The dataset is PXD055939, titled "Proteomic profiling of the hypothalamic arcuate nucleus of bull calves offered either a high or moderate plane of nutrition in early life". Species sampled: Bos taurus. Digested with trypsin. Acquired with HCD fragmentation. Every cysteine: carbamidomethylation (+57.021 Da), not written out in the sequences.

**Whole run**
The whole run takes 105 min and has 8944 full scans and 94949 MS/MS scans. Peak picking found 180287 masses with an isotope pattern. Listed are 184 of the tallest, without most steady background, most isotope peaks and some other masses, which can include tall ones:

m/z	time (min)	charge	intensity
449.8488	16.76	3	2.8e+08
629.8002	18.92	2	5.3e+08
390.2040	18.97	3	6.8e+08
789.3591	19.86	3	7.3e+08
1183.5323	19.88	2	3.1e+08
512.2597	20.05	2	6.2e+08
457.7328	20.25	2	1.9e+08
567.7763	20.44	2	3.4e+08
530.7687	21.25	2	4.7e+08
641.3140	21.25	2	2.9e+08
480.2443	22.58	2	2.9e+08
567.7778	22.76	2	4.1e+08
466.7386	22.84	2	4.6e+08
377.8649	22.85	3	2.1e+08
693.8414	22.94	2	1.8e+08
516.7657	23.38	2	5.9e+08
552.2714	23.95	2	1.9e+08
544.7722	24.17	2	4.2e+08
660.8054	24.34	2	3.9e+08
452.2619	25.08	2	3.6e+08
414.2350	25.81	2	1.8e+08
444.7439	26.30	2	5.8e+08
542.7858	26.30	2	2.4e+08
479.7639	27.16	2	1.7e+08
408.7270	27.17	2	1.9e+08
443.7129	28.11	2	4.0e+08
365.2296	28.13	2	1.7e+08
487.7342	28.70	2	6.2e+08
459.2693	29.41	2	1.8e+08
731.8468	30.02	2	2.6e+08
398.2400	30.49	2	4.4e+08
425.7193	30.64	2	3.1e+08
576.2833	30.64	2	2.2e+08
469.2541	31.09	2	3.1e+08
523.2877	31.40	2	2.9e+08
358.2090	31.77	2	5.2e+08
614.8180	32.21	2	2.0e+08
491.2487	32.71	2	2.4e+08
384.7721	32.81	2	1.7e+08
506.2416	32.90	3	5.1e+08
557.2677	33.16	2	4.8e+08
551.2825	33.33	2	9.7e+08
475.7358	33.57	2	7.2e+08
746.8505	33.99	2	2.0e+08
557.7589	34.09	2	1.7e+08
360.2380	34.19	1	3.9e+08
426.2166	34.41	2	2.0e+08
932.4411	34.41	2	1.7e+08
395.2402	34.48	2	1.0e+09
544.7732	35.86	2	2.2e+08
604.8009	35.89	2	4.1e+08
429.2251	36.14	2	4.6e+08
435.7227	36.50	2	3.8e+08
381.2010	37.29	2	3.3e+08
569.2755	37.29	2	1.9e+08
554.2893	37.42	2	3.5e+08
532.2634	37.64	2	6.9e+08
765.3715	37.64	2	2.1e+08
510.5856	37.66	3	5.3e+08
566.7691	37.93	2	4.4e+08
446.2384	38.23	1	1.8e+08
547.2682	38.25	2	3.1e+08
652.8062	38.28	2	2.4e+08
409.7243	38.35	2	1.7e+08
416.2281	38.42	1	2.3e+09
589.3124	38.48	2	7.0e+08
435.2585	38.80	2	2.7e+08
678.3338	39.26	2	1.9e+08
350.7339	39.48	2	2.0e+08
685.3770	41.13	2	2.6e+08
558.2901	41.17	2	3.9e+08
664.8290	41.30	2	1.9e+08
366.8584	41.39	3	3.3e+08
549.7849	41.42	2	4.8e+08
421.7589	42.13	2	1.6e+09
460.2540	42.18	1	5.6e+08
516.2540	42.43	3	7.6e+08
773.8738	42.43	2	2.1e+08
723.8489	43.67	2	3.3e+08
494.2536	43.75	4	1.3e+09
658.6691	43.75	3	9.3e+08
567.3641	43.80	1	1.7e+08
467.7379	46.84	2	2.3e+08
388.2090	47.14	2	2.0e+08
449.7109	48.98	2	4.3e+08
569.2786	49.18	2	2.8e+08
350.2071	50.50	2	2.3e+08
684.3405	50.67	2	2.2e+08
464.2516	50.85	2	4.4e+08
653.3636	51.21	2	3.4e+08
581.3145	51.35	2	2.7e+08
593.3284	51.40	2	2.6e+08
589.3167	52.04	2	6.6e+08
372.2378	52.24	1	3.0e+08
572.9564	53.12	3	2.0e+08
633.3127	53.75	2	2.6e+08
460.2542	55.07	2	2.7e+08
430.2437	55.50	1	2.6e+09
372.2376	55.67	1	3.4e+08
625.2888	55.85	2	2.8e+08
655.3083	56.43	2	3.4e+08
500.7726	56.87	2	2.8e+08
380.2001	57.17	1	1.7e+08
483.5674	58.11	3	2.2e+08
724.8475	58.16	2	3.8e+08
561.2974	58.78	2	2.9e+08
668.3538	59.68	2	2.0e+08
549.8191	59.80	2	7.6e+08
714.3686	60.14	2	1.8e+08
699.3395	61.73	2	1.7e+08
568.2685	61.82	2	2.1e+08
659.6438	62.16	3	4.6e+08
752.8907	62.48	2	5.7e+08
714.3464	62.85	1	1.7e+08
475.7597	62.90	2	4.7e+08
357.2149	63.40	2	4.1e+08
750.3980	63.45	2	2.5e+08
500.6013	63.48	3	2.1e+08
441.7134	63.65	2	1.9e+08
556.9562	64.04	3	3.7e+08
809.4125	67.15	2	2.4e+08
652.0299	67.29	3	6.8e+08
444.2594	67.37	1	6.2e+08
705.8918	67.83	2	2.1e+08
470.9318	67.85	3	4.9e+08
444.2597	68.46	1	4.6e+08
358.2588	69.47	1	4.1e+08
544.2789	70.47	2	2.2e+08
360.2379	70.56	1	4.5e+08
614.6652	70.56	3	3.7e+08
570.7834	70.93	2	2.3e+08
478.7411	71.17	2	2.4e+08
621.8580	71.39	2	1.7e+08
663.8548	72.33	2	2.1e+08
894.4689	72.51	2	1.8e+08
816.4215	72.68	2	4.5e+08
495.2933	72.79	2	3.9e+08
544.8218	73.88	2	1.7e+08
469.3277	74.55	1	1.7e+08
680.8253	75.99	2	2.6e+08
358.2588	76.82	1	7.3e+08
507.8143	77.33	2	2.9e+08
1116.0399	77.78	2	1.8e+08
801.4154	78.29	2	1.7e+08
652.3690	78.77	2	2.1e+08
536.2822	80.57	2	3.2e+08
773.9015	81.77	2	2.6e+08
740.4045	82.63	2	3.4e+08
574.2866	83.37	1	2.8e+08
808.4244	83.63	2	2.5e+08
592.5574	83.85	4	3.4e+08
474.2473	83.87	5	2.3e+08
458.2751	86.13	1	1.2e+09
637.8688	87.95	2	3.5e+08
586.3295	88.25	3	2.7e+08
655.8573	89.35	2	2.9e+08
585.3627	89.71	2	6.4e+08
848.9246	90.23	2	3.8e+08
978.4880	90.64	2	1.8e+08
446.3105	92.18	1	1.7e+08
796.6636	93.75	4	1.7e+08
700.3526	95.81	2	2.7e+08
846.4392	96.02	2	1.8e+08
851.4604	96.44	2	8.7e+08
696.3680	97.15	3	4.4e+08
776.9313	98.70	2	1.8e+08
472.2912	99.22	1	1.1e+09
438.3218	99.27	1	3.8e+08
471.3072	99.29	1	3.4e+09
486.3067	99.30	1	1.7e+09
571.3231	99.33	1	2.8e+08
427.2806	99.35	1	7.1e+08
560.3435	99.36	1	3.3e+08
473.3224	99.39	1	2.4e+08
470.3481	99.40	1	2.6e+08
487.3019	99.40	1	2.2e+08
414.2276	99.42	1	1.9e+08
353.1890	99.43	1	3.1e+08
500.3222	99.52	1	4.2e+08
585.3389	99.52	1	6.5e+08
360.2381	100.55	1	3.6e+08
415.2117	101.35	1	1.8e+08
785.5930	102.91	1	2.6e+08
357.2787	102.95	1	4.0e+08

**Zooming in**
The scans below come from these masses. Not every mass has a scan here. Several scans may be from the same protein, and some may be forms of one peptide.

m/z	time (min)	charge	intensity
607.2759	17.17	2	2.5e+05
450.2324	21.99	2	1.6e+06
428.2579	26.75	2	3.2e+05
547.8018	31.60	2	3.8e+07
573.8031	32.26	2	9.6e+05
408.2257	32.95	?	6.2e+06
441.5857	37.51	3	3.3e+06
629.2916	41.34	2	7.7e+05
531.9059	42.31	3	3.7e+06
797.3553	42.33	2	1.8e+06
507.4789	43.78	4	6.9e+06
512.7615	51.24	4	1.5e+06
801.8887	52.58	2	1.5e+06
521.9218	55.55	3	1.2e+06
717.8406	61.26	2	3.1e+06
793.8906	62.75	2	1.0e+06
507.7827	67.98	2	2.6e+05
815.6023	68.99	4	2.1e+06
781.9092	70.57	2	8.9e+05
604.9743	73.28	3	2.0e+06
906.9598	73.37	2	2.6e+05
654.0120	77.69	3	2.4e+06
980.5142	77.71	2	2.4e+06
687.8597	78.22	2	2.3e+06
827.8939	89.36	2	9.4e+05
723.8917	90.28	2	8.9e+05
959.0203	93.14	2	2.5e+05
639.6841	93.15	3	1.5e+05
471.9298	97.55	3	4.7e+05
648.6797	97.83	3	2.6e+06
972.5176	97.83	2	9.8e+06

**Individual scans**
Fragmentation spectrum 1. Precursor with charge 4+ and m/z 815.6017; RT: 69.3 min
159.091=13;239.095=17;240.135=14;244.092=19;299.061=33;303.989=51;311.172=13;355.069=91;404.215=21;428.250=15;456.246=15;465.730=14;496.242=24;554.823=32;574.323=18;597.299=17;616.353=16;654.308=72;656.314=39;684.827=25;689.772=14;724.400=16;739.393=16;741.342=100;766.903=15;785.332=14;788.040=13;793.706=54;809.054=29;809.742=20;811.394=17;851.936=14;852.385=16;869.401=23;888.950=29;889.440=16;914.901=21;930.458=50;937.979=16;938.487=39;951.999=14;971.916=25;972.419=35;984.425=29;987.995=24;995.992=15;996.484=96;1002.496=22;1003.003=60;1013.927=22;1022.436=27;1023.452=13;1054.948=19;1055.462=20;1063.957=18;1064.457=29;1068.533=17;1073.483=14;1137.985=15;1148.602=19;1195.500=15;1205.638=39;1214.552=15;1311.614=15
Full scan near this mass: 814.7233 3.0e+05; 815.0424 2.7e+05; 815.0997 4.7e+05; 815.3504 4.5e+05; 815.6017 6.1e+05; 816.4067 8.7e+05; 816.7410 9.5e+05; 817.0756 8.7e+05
Proposed sequence: unknown

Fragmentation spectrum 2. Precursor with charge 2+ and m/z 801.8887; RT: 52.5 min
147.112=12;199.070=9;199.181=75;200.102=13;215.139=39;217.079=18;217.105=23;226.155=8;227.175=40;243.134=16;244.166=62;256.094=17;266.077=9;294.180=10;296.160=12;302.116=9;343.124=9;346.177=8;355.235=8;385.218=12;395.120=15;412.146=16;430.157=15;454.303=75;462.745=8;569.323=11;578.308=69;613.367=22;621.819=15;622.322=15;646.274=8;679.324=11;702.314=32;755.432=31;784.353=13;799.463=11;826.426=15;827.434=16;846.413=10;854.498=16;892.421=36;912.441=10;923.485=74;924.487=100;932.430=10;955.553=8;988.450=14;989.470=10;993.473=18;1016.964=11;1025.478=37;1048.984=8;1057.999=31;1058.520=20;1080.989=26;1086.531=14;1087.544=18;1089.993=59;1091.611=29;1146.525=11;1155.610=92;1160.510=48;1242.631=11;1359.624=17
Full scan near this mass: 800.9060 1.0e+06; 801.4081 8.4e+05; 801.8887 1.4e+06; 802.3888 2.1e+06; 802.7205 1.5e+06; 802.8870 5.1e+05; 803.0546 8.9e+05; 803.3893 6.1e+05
Proposed sequence: GSESSPGM(ox)VSVDPLPK, probability 99%
Source protein: Receptor-type tyrosine-protein phosphatase-like N (PTPRN, P56722)
Identified fragments: 147.11 = y1 | 226.16 = y2-H2O | 244.17 = y2 | 256.09 = b3-H2O | 302.12 = int(PGM(ox)) | 343.12 = b4-H2O | 430.16 = b5-H2O | 454.30 = y4 | 569.32 = y5 | 578.31 = y11++ | 621.82 = y12++ | 622.32 = y12++ isotope | 755.43 = y7 | 784.35 = b9-CH4SO | 854.50 = y8 | 1091.61 = y11-CH4SO | 1155.61 = y11 | 1242.63 = y12 | 1359.62 = b14

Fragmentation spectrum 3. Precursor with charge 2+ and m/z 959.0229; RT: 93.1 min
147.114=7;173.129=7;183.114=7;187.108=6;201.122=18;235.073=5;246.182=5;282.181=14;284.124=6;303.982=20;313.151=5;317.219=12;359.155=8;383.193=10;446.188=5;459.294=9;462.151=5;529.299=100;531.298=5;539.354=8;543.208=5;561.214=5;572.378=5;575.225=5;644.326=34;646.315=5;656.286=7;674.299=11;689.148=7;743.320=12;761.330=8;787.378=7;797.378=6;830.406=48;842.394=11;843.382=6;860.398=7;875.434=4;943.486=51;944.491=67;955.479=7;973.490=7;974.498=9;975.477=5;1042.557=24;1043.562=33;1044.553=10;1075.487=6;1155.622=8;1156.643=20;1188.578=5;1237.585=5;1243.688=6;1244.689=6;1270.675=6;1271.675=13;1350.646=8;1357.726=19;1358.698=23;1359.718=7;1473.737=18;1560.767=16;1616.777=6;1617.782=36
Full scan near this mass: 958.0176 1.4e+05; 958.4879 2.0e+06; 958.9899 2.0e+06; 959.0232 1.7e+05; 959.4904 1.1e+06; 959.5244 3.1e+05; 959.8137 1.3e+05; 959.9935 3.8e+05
Proposed sequence: ILSM(ox)VNADDVSAIILAQK, probability 90%
Source protein: KxDL motif-containing protein 1 (KXD1, Q3SZV2)
Identified fragments: 147.11 = y1 | 459.29 = y4 | 572.38 = y5 | 842.39 = b8-H2O | 843.38 = b8-NH3 | 1155.62 = y11-NH3 | 1243.69 = y12 | 1244.69 = y12 isotope | 1357.73 = y13
Likely interfering peptide: ISVGSDSDLVIWDPDAVK, 2+, precursor 958.49. Ions: 201.12 = b2 | 246.18 = y2 | 317.22 = y3 | 529.30 = y5 | 644.33 = y6 | 761.33 = b8 | 830.41 = y7 | 943.49 = y8 | 973.49 = b10 | 1042.56 = y9 | 1270.68 = y11 | 1616.78 = y15

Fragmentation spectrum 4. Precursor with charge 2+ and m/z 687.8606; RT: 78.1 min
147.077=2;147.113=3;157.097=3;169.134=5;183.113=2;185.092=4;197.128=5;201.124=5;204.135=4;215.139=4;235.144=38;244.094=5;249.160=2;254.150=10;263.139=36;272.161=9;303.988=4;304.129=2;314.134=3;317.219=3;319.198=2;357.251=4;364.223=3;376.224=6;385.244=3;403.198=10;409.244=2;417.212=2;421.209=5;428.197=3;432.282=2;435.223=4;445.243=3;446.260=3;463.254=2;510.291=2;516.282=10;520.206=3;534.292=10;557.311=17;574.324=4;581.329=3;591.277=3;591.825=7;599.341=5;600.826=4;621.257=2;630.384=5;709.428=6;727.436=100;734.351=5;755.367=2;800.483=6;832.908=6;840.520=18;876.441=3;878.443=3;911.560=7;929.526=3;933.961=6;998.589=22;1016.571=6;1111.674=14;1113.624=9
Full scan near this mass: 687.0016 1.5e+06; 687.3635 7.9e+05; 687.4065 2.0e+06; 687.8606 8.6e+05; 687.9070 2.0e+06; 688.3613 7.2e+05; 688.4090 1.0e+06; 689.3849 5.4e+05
Proposed sequence: unassigned
Part of the spectrum fits: YVISAIPPTLTAK, 2+, precursor 687.41. Ions: 147.11 = y1 | 263.14 = b2 | 319.20 = y3 | 376.22 = b3 | 432.28 = y4 | 463.25 = b4 | 534.29 = b5 | 630.38 = y6 | 727.44 = y7 | 840.52 = y8 | 911.56 = y9 | 998.59 = y10 | 1111.67 = y11

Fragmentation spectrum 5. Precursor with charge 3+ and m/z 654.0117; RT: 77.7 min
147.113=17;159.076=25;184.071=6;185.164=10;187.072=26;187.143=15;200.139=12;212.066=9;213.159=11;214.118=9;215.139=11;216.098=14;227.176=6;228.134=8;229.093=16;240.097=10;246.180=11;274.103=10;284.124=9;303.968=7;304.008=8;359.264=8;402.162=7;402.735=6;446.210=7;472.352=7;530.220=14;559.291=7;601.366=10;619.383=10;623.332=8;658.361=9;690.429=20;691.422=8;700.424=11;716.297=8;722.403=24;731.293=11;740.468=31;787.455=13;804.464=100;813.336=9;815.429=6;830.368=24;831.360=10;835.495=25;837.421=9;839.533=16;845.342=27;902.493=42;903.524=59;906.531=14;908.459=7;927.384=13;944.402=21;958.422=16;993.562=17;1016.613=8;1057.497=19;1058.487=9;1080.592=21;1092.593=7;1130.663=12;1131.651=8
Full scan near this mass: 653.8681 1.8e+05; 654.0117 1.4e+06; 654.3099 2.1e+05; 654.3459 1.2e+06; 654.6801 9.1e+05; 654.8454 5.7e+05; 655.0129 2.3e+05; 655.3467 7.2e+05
Proposed sequence: DASQQSNVNLVNAM(ox)LLVK, probability 99%
Source protein: D-3-phosphoglycerate dehydrogenase (PHGDH, Q5EAD2)
Identified fragments: 147.11 = y1 | 159.08 = a2 | 185.16 = int(LV-CO) | 187.07 = b2 | 200.14 = int(NL-CO) | 213.16 = int(LV) | 214.12 = int(NV) | 216.10 = int(SQ) | 227.18 = int(LL) | 228.13 = int(NL) | 246.18 = y2 | 274.10 = b3 | 359.26 = y3 | 402.16 = b4 | 402.74 = y7++ | 446.21 = int(NAM(ox)L) | 472.35 = y4 | 530.22 = b5 | 619.38 = y5 | 690.43 = y6 | 731.29 = b7 | 740.47 = y7-CH4SO | 804.46 = y7 | 813.34 = b8-NH3 | 830.37 = b8 | 839.53 = y8-CH4SO | 903.52 = y8 | 927.38 = b9-NH3 | 944.40 = b9 | 1016.61 = y9 | 1057.50 = b10 | 1130.66 = y10

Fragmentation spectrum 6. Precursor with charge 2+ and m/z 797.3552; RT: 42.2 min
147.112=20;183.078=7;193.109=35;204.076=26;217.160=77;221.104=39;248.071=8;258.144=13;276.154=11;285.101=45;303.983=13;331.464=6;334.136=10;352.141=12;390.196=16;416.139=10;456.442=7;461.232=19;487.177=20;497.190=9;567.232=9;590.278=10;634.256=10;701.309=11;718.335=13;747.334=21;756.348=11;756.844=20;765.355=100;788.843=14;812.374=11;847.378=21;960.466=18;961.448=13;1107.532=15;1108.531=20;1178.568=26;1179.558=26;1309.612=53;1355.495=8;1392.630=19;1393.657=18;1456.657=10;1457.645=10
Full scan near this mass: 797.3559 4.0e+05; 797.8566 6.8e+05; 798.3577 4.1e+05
Proposed sequence: HM(ox)MAFIEQEANEK, probability 99%
Source protein: V-type proton ATPase subunit E 1 (ATP6V1E1, P11019) (or a close relative)
Identified fragments: 147.11 = y1 | 221.10 = b2-CH4SO | 258.14 = y2-H2O | 276.15 = y2 | 285.10 = b2 | 352.14 = b3-CH4SO | 390.20 = y3 | 416.14 = b3 | 461.23 = y4 | 487.18 = b4 | 497.19 = int(M(ox)MAF) | 567.23 = b9++ | 590.28 = y5 | 634.26 = b5 | 701.31 = y6-NH3 | 718.34 = y6 | 747.33 = b6 | 765.36 = p-CH4SO++ | 788.84 = p-NH3++ | 812.37 = b7-CH4SO | 847.38 = y7 | 960.47 = y8 | 1107.53 = y9 | 1108.53 = y9 isotope | 1178.57 = y10 | 1309.61 = y11 | 1456.66 = y12

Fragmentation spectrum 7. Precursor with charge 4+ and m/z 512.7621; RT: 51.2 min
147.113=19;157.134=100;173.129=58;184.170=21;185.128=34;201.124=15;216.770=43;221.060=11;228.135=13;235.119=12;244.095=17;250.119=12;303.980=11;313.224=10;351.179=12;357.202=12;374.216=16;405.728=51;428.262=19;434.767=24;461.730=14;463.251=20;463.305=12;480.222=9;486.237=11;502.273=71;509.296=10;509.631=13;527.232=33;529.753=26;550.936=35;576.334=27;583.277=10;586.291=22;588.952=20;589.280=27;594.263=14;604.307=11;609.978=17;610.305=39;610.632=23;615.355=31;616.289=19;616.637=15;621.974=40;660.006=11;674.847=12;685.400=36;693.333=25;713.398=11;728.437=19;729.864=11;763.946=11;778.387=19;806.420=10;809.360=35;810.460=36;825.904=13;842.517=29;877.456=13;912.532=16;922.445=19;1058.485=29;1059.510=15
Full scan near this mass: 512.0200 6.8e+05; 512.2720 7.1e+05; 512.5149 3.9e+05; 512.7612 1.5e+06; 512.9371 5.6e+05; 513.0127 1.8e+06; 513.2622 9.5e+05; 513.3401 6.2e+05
Proposed sequence: none found

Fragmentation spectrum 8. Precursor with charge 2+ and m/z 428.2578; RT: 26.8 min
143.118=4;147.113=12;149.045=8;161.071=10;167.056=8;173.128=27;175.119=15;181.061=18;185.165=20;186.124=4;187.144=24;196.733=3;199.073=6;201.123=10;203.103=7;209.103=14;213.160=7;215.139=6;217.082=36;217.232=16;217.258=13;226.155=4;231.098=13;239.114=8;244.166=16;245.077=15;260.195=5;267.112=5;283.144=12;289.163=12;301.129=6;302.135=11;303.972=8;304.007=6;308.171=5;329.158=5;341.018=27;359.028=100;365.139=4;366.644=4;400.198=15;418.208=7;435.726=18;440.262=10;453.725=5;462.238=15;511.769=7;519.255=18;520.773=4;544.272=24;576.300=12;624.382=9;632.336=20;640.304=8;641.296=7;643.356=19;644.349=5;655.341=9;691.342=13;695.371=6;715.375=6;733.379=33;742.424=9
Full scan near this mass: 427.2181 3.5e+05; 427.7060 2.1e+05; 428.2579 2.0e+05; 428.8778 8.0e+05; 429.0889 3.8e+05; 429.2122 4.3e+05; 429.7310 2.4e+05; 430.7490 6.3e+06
Proposed sequence: IVVYHPK, probability 50%
Source protein: DENN domain containing 10 (DENND10, A0ABI0NIS7), if the peptide is right
Identified fragments: 147.11 = y1 | 185.17 = a2 | 213.16 = b2 | 226.16 = y2-H2O | 244.17 = y2 | 643.36 = y5 | 742.42 = y6
Likely interfering peptide: DEVAHTLTENR, 3+, precursor 428.88. Ions: 175.12 = y1 | 245.08 = b2 | 289.16 = y2 | 418.21 = y3 | 519.26 = y4 | 632.34 = y5 | 733.38 = y6

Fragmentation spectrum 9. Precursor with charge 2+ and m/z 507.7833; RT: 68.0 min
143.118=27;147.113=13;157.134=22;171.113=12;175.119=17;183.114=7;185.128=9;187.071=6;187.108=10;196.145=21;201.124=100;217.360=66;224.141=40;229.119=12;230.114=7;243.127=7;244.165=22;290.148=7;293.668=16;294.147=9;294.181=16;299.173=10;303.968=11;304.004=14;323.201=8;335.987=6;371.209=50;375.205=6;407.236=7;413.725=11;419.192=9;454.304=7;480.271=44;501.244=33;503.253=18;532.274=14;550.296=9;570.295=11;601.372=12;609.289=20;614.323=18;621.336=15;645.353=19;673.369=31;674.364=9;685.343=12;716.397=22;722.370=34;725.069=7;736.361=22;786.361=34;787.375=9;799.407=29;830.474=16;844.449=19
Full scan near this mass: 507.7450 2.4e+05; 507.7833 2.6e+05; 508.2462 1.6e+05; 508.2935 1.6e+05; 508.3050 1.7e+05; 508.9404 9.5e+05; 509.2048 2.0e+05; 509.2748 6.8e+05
Proposed sequence: GLQALLEDR, probability 99%
Source protein: Coiled-coil and C2 domain-containing protein 1B (CC2D1B, F1N7R5)
Identified fragments: 143.12 = a2 | 171.11 = b2 | 175.12 = y1 | 290.15 = y2 | 299.17 = b3 | 413.73 = y7-H2O++ | 419.19 = y3 | 532.27 = y4 | 645.35 = y5 | 716.40 = y6 | 844.45 = y7

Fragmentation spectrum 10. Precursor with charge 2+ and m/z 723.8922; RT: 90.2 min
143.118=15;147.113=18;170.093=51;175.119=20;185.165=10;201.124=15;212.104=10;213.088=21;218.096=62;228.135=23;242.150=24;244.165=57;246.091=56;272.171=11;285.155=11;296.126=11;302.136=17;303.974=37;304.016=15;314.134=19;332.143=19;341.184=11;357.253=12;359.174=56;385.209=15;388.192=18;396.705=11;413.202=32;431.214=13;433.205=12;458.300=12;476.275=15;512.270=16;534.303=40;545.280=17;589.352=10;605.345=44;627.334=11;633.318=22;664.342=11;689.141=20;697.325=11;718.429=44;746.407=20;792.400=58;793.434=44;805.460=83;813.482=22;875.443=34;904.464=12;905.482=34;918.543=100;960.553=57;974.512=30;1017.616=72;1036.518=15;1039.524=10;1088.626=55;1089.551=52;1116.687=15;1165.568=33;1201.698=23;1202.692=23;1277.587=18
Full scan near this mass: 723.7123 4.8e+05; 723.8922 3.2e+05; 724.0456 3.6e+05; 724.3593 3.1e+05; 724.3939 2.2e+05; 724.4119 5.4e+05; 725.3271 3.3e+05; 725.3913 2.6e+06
Proposed sequence: NMLQFNLQTLPK, probability 99%
Source protein: Eukaryotic translation initiation factor 3 subunit D (EIF3D, Q3T122)
Identified fragments: 147.11 = y1 | 218.10 = a2 | 244.17 = y2 | 246.09 = b2 | 357.25 = y3 | 359.17 = b3 | 458.30 = y4 | 813.48 = y7 | 960.55 = y8 | 1088.63 = y9 | 1201.70 = y10 | 1202.69 = y10 isotope
Likely interfering peptide: ETTVVLSLAPYVR, 2+, precursor 724.41. Ions: 175.12 = y1 | 332.14 = b3 | 431.21 = b4 | 534.30 = y4 | 605.35 = y5 | 718.43 = y6 | 805.46 = y7 | 918.54 = y8 | 1017.62 = y9

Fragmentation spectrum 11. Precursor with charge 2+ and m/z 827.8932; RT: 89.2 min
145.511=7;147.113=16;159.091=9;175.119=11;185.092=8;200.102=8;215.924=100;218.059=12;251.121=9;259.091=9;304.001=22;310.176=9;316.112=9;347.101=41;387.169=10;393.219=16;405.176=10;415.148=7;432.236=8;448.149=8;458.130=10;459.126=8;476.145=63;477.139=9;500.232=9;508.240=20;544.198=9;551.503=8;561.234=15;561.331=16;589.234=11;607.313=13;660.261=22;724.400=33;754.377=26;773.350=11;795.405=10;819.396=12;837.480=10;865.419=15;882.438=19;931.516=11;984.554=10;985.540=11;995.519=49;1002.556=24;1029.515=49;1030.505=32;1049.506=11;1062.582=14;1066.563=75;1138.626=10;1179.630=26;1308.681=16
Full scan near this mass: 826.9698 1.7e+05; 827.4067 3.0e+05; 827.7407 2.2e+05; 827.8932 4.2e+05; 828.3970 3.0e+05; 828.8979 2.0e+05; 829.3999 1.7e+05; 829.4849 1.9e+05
Proposed sequence: CGEEIALQFVDM(ox)VK, probability 99%
Source protein: D-3-phosphoglycerate dehydrogenase (PHGDH, Q5EAD2)
Identified fragments: 147.11 = y1 | 218.06 = b2 | 259.09 = int(EE) | 316.11 = int(GEE) | 347.10 = b3 | 393.22 = y3 | 448.15 = a4 | 458.13 = b4-H2O | 476.15 = b4 | 508.24 = y4 | 561.23 = a5 | 589.23 = b5 | 607.31 = y5 | 660.26 = b6 | 754.38 = y6 | 773.35 = b7 | 819.40 = p-NH3++ | 865.42 = y7-NH3 | 882.44 = y7 | 995.52 = y8 | 1002.56 = y9-CH4SO | 1066.56 = y9 | 1179.63 = y10 | 1308.68 = y11

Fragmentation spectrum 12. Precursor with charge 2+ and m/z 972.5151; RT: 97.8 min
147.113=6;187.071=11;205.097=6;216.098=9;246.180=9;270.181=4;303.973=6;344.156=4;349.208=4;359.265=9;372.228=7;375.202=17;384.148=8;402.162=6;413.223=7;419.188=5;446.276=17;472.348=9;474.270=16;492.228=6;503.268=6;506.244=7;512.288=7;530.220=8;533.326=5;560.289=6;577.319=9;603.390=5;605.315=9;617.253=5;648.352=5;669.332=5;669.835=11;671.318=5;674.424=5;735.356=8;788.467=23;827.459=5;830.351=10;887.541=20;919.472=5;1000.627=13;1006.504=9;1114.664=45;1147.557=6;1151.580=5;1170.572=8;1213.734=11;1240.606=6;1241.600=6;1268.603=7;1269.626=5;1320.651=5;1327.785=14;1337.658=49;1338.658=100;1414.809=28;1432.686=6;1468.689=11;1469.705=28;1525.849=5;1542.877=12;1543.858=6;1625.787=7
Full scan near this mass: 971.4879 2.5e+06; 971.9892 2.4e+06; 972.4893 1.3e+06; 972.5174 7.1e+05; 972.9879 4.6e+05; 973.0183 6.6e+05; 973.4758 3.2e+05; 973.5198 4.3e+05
Against scan 5, the neutral mass is about 16.00 Da lighter. Recurring here: scan 5's b2, b4, b5, b8, y1, y2, y3 and y4. Shifted by that mass: that scan's y5 to 603.39, y6 to 674.42, y7 to 788.47, y8 to 887.54, y9 to 1000.63.
Proposed sequence: DASQQSNVNLVNAMLLVK, probability 99%
Source protein: D-3-phosphoglycerate dehydrogenase (PHGDH, Q5EAD2)
Identified fragments: 147.11 = y1 | 187.07 = b2 | 246.18 = y2 | 344.16 = int(SQQ) | 359.27 = y3 | 384.15 = b4-H2O | 402.16 = b4 | 472.35 = y4 | 530.22 = b5 | 603.39 = y5 | 617.25 = b6 | 674.42 = y6 | 788.47 = y7 | 827.46 = y15-NH3++ | 830.35 = b8 | 887.54 = y8 | 1000.63 = y9 | 1114.66 = y10 | 1213.73 = y11 | 1327.79 = y12 | 1414.81 = y13 | 1525.85 = y14-NH3 | 1542.88 = y14
Likely interfering peptide: GFLGVMPAYSAAEDALTTK, 2+, precursor 971.49. Ions: 205.10 = b2 | 349.21 = y3 | 375.20 = b4 | 474.27 = b5 | 533.33 = y5 | 605.32 = b6 | 648.35 = y6 | 919.47 = y9 | 1006.50 = y10 | 1240.61 = y12 | 1337.66 = y13 | 1468.69 = y14

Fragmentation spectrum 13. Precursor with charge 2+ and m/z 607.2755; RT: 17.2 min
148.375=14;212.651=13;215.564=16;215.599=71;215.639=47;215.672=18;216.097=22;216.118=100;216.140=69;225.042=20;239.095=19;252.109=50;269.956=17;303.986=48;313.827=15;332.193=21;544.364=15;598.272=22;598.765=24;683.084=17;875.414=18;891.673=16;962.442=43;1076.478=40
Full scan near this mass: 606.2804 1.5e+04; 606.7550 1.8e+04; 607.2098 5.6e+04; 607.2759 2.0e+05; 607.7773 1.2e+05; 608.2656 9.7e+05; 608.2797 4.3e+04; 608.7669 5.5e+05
Proposed sequence: HNSLEDADQGK, probability 90%
Source protein: BTB/POZ domain-containing protein KCTD4 (KCTD4, A6H6X4)
Identified fragments: 252.11 = b2 | 332.19 = y3 | 598.27 = p-H2O++ | 598.77 = p-NH3++ | 875.41 = y8 | 962.44 = y9 | 1076.48 = y10

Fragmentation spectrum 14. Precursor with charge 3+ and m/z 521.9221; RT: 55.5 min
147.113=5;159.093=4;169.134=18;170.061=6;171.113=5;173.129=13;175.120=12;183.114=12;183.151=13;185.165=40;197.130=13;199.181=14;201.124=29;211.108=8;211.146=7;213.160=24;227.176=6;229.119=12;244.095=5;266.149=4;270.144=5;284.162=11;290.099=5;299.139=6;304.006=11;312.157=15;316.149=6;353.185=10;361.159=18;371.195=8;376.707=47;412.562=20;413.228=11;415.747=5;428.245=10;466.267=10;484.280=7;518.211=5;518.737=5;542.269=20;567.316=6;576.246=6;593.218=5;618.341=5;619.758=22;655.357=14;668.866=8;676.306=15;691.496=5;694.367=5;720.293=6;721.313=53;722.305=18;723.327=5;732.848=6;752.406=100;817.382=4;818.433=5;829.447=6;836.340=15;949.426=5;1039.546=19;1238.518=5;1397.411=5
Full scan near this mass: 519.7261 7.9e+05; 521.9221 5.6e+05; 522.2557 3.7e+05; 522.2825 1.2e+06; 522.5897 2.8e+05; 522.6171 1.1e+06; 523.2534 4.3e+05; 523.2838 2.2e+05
Proposed sequence: unassigned

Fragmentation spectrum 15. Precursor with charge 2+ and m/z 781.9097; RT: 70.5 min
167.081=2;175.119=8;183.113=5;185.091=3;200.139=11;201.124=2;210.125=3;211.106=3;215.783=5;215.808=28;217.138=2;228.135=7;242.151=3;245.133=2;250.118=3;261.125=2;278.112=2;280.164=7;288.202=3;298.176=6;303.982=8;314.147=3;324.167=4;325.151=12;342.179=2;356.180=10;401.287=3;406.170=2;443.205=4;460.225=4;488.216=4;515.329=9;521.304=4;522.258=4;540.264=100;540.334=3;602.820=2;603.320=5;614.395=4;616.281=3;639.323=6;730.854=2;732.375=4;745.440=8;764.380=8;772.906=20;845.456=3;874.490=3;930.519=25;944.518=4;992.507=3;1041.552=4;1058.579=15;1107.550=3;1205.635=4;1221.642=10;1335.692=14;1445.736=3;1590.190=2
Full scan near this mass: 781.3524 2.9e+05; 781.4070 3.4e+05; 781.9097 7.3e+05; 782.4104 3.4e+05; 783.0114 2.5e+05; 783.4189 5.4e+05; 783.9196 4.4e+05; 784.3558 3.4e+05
Proposed sequence: QVNYQGQMVNLIR, probability 99%
Source protein: Calpain-1 catalytic subunit (CAPN1, Q27970)
Identified fragments: 175.12 = y1 | 200.14 = a2 | 210.13 = b2-H2O | 211.11 = b2-NH3 | 228.14 = b2 | 288.20 = y2 | 314.15 = int(QGQ) | 324.17 = b3-H2O | 325.15 = b3-NH3 | 342.18 = b3 | 401.29 = y3 | 406.17 = int(NYQ) | 488.22 = b4-NH3 | 515.33 = y4 | 614.40 = y5 | 745.44 = y6 | 772.91 = p-H2O++ | 930.52 = y8 | 1041.55 = y9-NH3 | 1058.58 = y9 | 1221.64 = y10 | 1335.69 = y11

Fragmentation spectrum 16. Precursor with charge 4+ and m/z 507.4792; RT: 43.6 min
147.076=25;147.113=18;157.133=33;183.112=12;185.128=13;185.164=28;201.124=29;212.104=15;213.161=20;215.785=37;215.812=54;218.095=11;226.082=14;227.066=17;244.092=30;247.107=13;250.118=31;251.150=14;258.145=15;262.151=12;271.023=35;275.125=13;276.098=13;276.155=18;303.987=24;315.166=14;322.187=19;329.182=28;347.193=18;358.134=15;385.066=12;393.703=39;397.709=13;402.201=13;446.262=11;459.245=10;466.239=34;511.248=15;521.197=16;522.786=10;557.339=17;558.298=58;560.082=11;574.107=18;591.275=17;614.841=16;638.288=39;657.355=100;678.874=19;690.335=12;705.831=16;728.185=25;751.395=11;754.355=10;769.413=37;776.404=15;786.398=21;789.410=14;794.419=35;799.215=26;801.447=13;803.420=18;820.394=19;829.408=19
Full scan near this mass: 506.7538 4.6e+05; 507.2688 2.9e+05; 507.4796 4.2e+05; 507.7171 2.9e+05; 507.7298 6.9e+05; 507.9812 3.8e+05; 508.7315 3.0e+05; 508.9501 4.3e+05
Proposed sequence: unassigned

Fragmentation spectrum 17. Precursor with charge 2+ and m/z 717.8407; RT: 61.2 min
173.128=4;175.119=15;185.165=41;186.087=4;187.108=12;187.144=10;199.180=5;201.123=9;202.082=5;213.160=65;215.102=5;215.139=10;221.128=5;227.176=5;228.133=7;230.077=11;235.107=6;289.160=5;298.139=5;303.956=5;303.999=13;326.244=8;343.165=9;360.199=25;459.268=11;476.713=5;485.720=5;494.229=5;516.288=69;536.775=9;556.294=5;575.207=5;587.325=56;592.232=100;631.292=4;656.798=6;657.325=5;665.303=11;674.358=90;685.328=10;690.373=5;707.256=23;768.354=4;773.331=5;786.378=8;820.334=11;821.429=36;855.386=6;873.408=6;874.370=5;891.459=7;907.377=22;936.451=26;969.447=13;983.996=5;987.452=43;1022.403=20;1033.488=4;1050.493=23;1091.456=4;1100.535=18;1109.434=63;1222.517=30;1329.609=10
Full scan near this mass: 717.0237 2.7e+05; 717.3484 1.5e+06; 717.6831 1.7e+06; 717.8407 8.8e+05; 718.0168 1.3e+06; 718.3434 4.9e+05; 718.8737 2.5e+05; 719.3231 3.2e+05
Proposed sequence: VLISDSLDPCCR, probability 99%
Source protein: D-3-phosphoglycerate dehydrogenase (PHGDH, Q5EAD2)
Identified fragments: 175.12 = y1 | 185.17 = a2 | 213.16 = b2 | 326.24 = b3 | 575.21 = y4-NH3 | 592.23 = y4 | 707.26 = y5 | 907.38 = y7 | 1022.40 = y8 | 1100.54 = b10 | 1109.43 = y9 | 1222.52 = y10
Likely interfering peptide: LTGFHETSNINDFSAGVANR, 3+, precursor 717.35. Ions: 215.14 = b2 | 289.16 = y2 | 360.20 = y3 | 459.27 = y4 | 516.29 = y5 | 587.33 = y6 | 674.36 = y7 | 685.33 = b6 | 786.38 = b7 | 821.43 = y8 | 873.41 = b8 | 936.45 = y9 | 987.45 = b9 | 1050.49 = y10 | 1329.61 = b12

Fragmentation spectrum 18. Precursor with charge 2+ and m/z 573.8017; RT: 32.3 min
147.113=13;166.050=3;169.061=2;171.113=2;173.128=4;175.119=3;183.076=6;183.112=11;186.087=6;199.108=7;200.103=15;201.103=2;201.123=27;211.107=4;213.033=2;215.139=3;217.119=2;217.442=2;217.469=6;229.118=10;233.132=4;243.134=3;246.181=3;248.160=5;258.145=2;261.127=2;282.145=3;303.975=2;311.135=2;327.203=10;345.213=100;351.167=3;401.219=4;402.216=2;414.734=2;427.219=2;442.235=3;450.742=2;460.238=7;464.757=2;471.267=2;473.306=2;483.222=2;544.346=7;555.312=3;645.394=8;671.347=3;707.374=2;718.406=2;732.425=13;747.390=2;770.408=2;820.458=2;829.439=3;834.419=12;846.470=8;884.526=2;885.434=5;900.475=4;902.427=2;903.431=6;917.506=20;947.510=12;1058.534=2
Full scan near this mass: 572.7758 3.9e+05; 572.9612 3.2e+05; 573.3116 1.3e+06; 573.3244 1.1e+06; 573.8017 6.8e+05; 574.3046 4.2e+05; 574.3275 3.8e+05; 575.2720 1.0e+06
Proposed sequence: AQISTEQLEK, probability 90%
Source protein: carbonic anhydrase (CA14, E1BHD3)
Identified fragments: 147.11 = y1 | 183.08 = b2-NH3 | 200.10 = b2 | 258.15 = y2-H2O | 747.39 = y6 | 834.42 = y7 | 947.51 = y8 | 1058.53 = y9-NH3
Likely interfering peptide: EVANSTANLVK, 2+, precursor 573.31. Ions: 229.12 = b2 | 246.18 = y2 | 473.31 = y4 | 544.35 = y5 | 645.39 = y6 | 732.43 = y7 | 846.47 = y8 | 917.51 = y9

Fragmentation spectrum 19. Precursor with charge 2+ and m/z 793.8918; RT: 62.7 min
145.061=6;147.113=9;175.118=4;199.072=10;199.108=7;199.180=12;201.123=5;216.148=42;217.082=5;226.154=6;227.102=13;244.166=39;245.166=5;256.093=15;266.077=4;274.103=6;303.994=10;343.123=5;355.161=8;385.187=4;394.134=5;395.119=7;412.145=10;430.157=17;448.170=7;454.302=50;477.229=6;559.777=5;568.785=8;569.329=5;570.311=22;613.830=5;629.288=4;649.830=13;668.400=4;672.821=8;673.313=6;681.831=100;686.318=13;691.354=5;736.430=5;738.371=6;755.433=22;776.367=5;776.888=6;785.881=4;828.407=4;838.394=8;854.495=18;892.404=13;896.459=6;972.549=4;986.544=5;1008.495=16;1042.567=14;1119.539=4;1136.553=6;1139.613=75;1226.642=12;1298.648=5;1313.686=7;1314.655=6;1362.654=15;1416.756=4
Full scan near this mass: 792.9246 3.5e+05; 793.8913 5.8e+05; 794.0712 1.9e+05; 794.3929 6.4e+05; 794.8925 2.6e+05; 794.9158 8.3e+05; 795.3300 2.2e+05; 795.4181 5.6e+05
Against scan 2, this peptide measures about 15.99 Da lighter. Shared peaks include scan 2's y1, y2, y4, y5, y7 and y8. Shifted by that mass, divided by the ion's charge: scan 2's y11 to 1139.61, y11++ to 570.31, y12 to 1226.64, y12++ to 613.83.
Proposed sequence: GSESSPGMVSVDPLPK, probability 99%
Source protein: Receptor-type tyrosine-protein phosphatase-like N (PTPRN, P56722)
Identified fragments: 145.06 = b2 | 147.11 = y1 | 199.07 = int(SE-H2O) | 217.08 = int(SE) | 226.15 = y2-H2O | 244.17 = y2 | 256.09 = b3-H2O | 274.10 = b3 | 343.12 = b4-H2O | 430.16 = b5-H2O | 448.17 = b5 | 454.30 = y4 | 569.33 = y5 | 570.31 = y11++ | 613.83 = y12++ | 668.40 = y6 | 755.43 = y7 | 854.50 = y8 | 1042.57 = y10 | 1139.61 = y11 | 1226.64 = y12 | 1313.69 = y13

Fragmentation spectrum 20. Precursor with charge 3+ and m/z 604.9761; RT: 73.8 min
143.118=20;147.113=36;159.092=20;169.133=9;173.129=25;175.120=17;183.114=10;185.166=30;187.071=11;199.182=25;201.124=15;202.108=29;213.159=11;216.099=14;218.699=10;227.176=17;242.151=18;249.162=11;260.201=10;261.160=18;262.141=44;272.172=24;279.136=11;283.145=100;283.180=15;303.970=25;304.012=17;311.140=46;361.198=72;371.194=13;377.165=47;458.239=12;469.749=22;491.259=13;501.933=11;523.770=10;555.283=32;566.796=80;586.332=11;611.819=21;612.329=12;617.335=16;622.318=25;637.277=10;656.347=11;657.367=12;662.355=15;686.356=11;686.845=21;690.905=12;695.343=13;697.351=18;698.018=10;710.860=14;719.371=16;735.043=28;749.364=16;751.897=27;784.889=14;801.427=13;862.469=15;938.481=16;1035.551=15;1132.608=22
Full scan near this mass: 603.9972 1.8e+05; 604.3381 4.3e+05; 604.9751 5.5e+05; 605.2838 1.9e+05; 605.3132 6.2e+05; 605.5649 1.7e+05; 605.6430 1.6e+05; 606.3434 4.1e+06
Proposed sequence: FYIQEPPHGSPNWLK, probability 99%
Source protein: NADH dehydrogenase [ubiquinone] 1 subunit C1, mitochondrial (NDUFC1, Q02376)
Identified fragments: 147.11 = y1 | 159.09 = immonium W | 260.20 = y2 | 283.15 = a2 | 311.14 = b2 | 371.19 = int(IQE) | 469.75 = y8++ | 566.80 = y10++ | 622.32 = y11-H2O++ | 657.37 = y5 | 686.36 = y12-H2O++ | 686.85 = y12-NH3++ | 695.34 = y12++ | 751.90 = y13++ | 801.43 = y7 | 938.48 = y8 | 1035.55 = y9 | 1132.61 = y10

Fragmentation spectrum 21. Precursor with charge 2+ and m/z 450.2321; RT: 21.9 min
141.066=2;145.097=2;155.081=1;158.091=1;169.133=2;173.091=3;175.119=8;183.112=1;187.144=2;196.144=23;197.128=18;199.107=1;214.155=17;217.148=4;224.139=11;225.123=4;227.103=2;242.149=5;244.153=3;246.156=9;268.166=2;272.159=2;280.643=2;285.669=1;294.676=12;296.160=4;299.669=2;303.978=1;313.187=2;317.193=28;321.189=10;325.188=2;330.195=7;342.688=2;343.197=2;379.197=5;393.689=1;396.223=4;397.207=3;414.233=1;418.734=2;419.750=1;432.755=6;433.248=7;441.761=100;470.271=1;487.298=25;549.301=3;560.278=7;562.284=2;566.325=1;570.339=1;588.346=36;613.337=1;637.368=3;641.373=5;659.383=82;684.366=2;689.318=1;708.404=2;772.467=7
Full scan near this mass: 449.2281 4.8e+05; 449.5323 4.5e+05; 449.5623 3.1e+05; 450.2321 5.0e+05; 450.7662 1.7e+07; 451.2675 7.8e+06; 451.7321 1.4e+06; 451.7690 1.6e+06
Proposed sequence: LPEPGGSSR, probability 90%
Source protein: Receptor-type tyrosine-protein phosphatase-like N (PTPRN, P56722)
Identified fragments: 158.09 = y1-NH3 | 175.12 = y1 | 280.64 = y6++ | 393.69 = y8++ | 560.28 = y6 | 689.32 = y7

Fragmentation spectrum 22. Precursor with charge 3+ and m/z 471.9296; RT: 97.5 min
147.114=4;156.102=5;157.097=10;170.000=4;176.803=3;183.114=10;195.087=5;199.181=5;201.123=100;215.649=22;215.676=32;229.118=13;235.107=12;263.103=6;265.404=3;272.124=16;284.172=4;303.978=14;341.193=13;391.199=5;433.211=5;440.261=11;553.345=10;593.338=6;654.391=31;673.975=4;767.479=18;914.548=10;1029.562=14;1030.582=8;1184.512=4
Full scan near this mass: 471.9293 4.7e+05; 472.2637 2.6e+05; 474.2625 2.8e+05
Proposed sequence: DLGVDFLTIVGHK, probability 99%
Source protein: Selenocysteine lyase (SCLY, A2VDS1)
Identified fragments: 147.11 = y1 | 157.10 = int(GV) | 195.09 = int(GH) | 201.12 = a2 | 229.12 = b2 | 235.11 = int(DF-CO) | 263.10 = int(DF) | 272.12 = int(GVD) | 284.17 = y2 | 341.19 = y3 | 440.26 = y4 | 553.35 = y5 | 593.34 = y11++ | 654.39 = y6 | 767.48 = y7 | 914.55 = y8 | 1029.56 = y9

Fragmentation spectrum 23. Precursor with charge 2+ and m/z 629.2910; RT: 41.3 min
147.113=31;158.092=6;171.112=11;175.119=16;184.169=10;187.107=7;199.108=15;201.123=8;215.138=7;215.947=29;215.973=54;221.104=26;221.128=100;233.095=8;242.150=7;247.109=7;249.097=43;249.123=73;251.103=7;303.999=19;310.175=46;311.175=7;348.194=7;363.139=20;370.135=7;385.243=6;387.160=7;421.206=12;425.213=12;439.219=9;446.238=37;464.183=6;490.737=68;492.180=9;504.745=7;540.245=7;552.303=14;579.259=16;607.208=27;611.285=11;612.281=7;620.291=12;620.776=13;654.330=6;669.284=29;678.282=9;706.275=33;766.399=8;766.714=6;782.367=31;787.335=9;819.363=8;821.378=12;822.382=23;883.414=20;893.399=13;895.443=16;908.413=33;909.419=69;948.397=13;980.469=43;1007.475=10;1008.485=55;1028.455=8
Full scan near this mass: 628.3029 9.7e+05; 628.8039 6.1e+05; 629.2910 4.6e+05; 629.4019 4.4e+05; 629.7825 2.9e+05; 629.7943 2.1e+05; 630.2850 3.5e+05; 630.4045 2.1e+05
Proposed sequence: (pyro)-QHNEDVLEYK, probability 99%
Source protein: NADH dehydrogenase [ubiquinone] 1 subunit C1, mitochondrial (NDUFC1, Q02376)
Identified fragments: 147.11 = y1 | 221.10 = a2 | 249.10 = b2 | 310.18 = y2 | 363.14 = b3 | 421.21 = y3-H2O | 439.22 = y3 | 492.18 = b4 | 552.30 = y4 | 607.21 = b5 | 620.29 = p-H2O++ | 620.78 = p-NH3++ | 678.28 = a6 | 706.28 = b6 | 766.40 = y6 | 819.36 = b7 | 895.44 = y7 | 948.40 = b8

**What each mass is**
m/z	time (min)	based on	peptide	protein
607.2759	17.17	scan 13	HNSLEDADQGK	KCTD4
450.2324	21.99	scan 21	LPEPGGSSR	PTPRN
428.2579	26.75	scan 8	IVVYHPK (uncertain)	DENND10, if the peptide is right
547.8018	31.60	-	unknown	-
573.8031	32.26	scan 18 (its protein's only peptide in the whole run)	AQISTEQLEK	CA14 (rests on one peptide)
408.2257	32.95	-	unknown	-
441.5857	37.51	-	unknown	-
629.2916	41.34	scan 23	(pyro)-QHNEDVLEYK	NDUFC1
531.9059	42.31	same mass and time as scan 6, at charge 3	HM(ox)MAFIEQEANEK	ATP6V1E1 (or a close relative)
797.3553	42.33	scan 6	HM(ox)MAFIEQEANEK	ATP6V1E1 (or a close relative)
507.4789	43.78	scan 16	unknown	-
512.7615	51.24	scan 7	unknown	-
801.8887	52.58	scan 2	GSESSPGM(ox)VSVDPLPK	PTPRN
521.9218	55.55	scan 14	unknown	-
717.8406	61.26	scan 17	VLISDSLDPCCR	PHGDH
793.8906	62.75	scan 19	GSESSPGMVSVDPLPK	PTPRN
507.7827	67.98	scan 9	GLQALLEDR	CC2D1B
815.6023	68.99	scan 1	unknown	-
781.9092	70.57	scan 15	QVNYQGQMVNLIR	CAPN1
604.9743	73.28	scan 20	FYIQEPPHGSPNWLK	NDUFC1
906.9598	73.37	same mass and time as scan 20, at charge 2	FYIQEPPHGSPNWLK	NDUFC1
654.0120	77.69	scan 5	DASQQSNVNLVNAM(ox)LLVK	PHGDH
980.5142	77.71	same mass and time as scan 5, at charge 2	DASQQSNVNLVNAM(ox)LLVK	PHGDH
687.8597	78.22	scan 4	unknown	-
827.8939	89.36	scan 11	CGEEIALQFVDM(ox)VK	PHGDH
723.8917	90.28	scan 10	NMLQFNLQTLPK	EIF3D
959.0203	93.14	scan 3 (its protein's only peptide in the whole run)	ILSM(ox)VNADDVSAIILAQK	KXD1 (rests on one peptide)
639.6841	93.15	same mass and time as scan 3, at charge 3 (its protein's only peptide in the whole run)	ILSM(ox)VNADDVSAIILAQK	KXD1 (rests on one peptide)
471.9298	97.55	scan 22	DLGVDFLTIVGHK	SCLY
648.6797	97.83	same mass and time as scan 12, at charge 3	DASQQSNVNLVNAMLLVK	PHGDH
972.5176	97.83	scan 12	DASQQSNVNLVNAMLLVK	PHGDH

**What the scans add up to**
- Scans 2, 19 and 21: 2 peptides of Receptor-type tyrosine-protein phosphatase-like N (PTPRN, P56722). These scans cover residues 222-237 and 296-304 of its 979 residues.
- Scans 5, 11, 12 and 17: 3 peptides of D-3-phosphoglycerate dehydrogenase (PHGDH, Q5EAD2). These scans cover residues 9-20, 295-308 and 381-398 of its 533 residues.
- Scans 20 and 23: 2 peptides of NADH dehydrogenase [ubiquinone] 1 subunit C1, mitochondrial (NDUFC1, Q02376). These scans cover residues 29-43 and 61-70 of its 76 residues.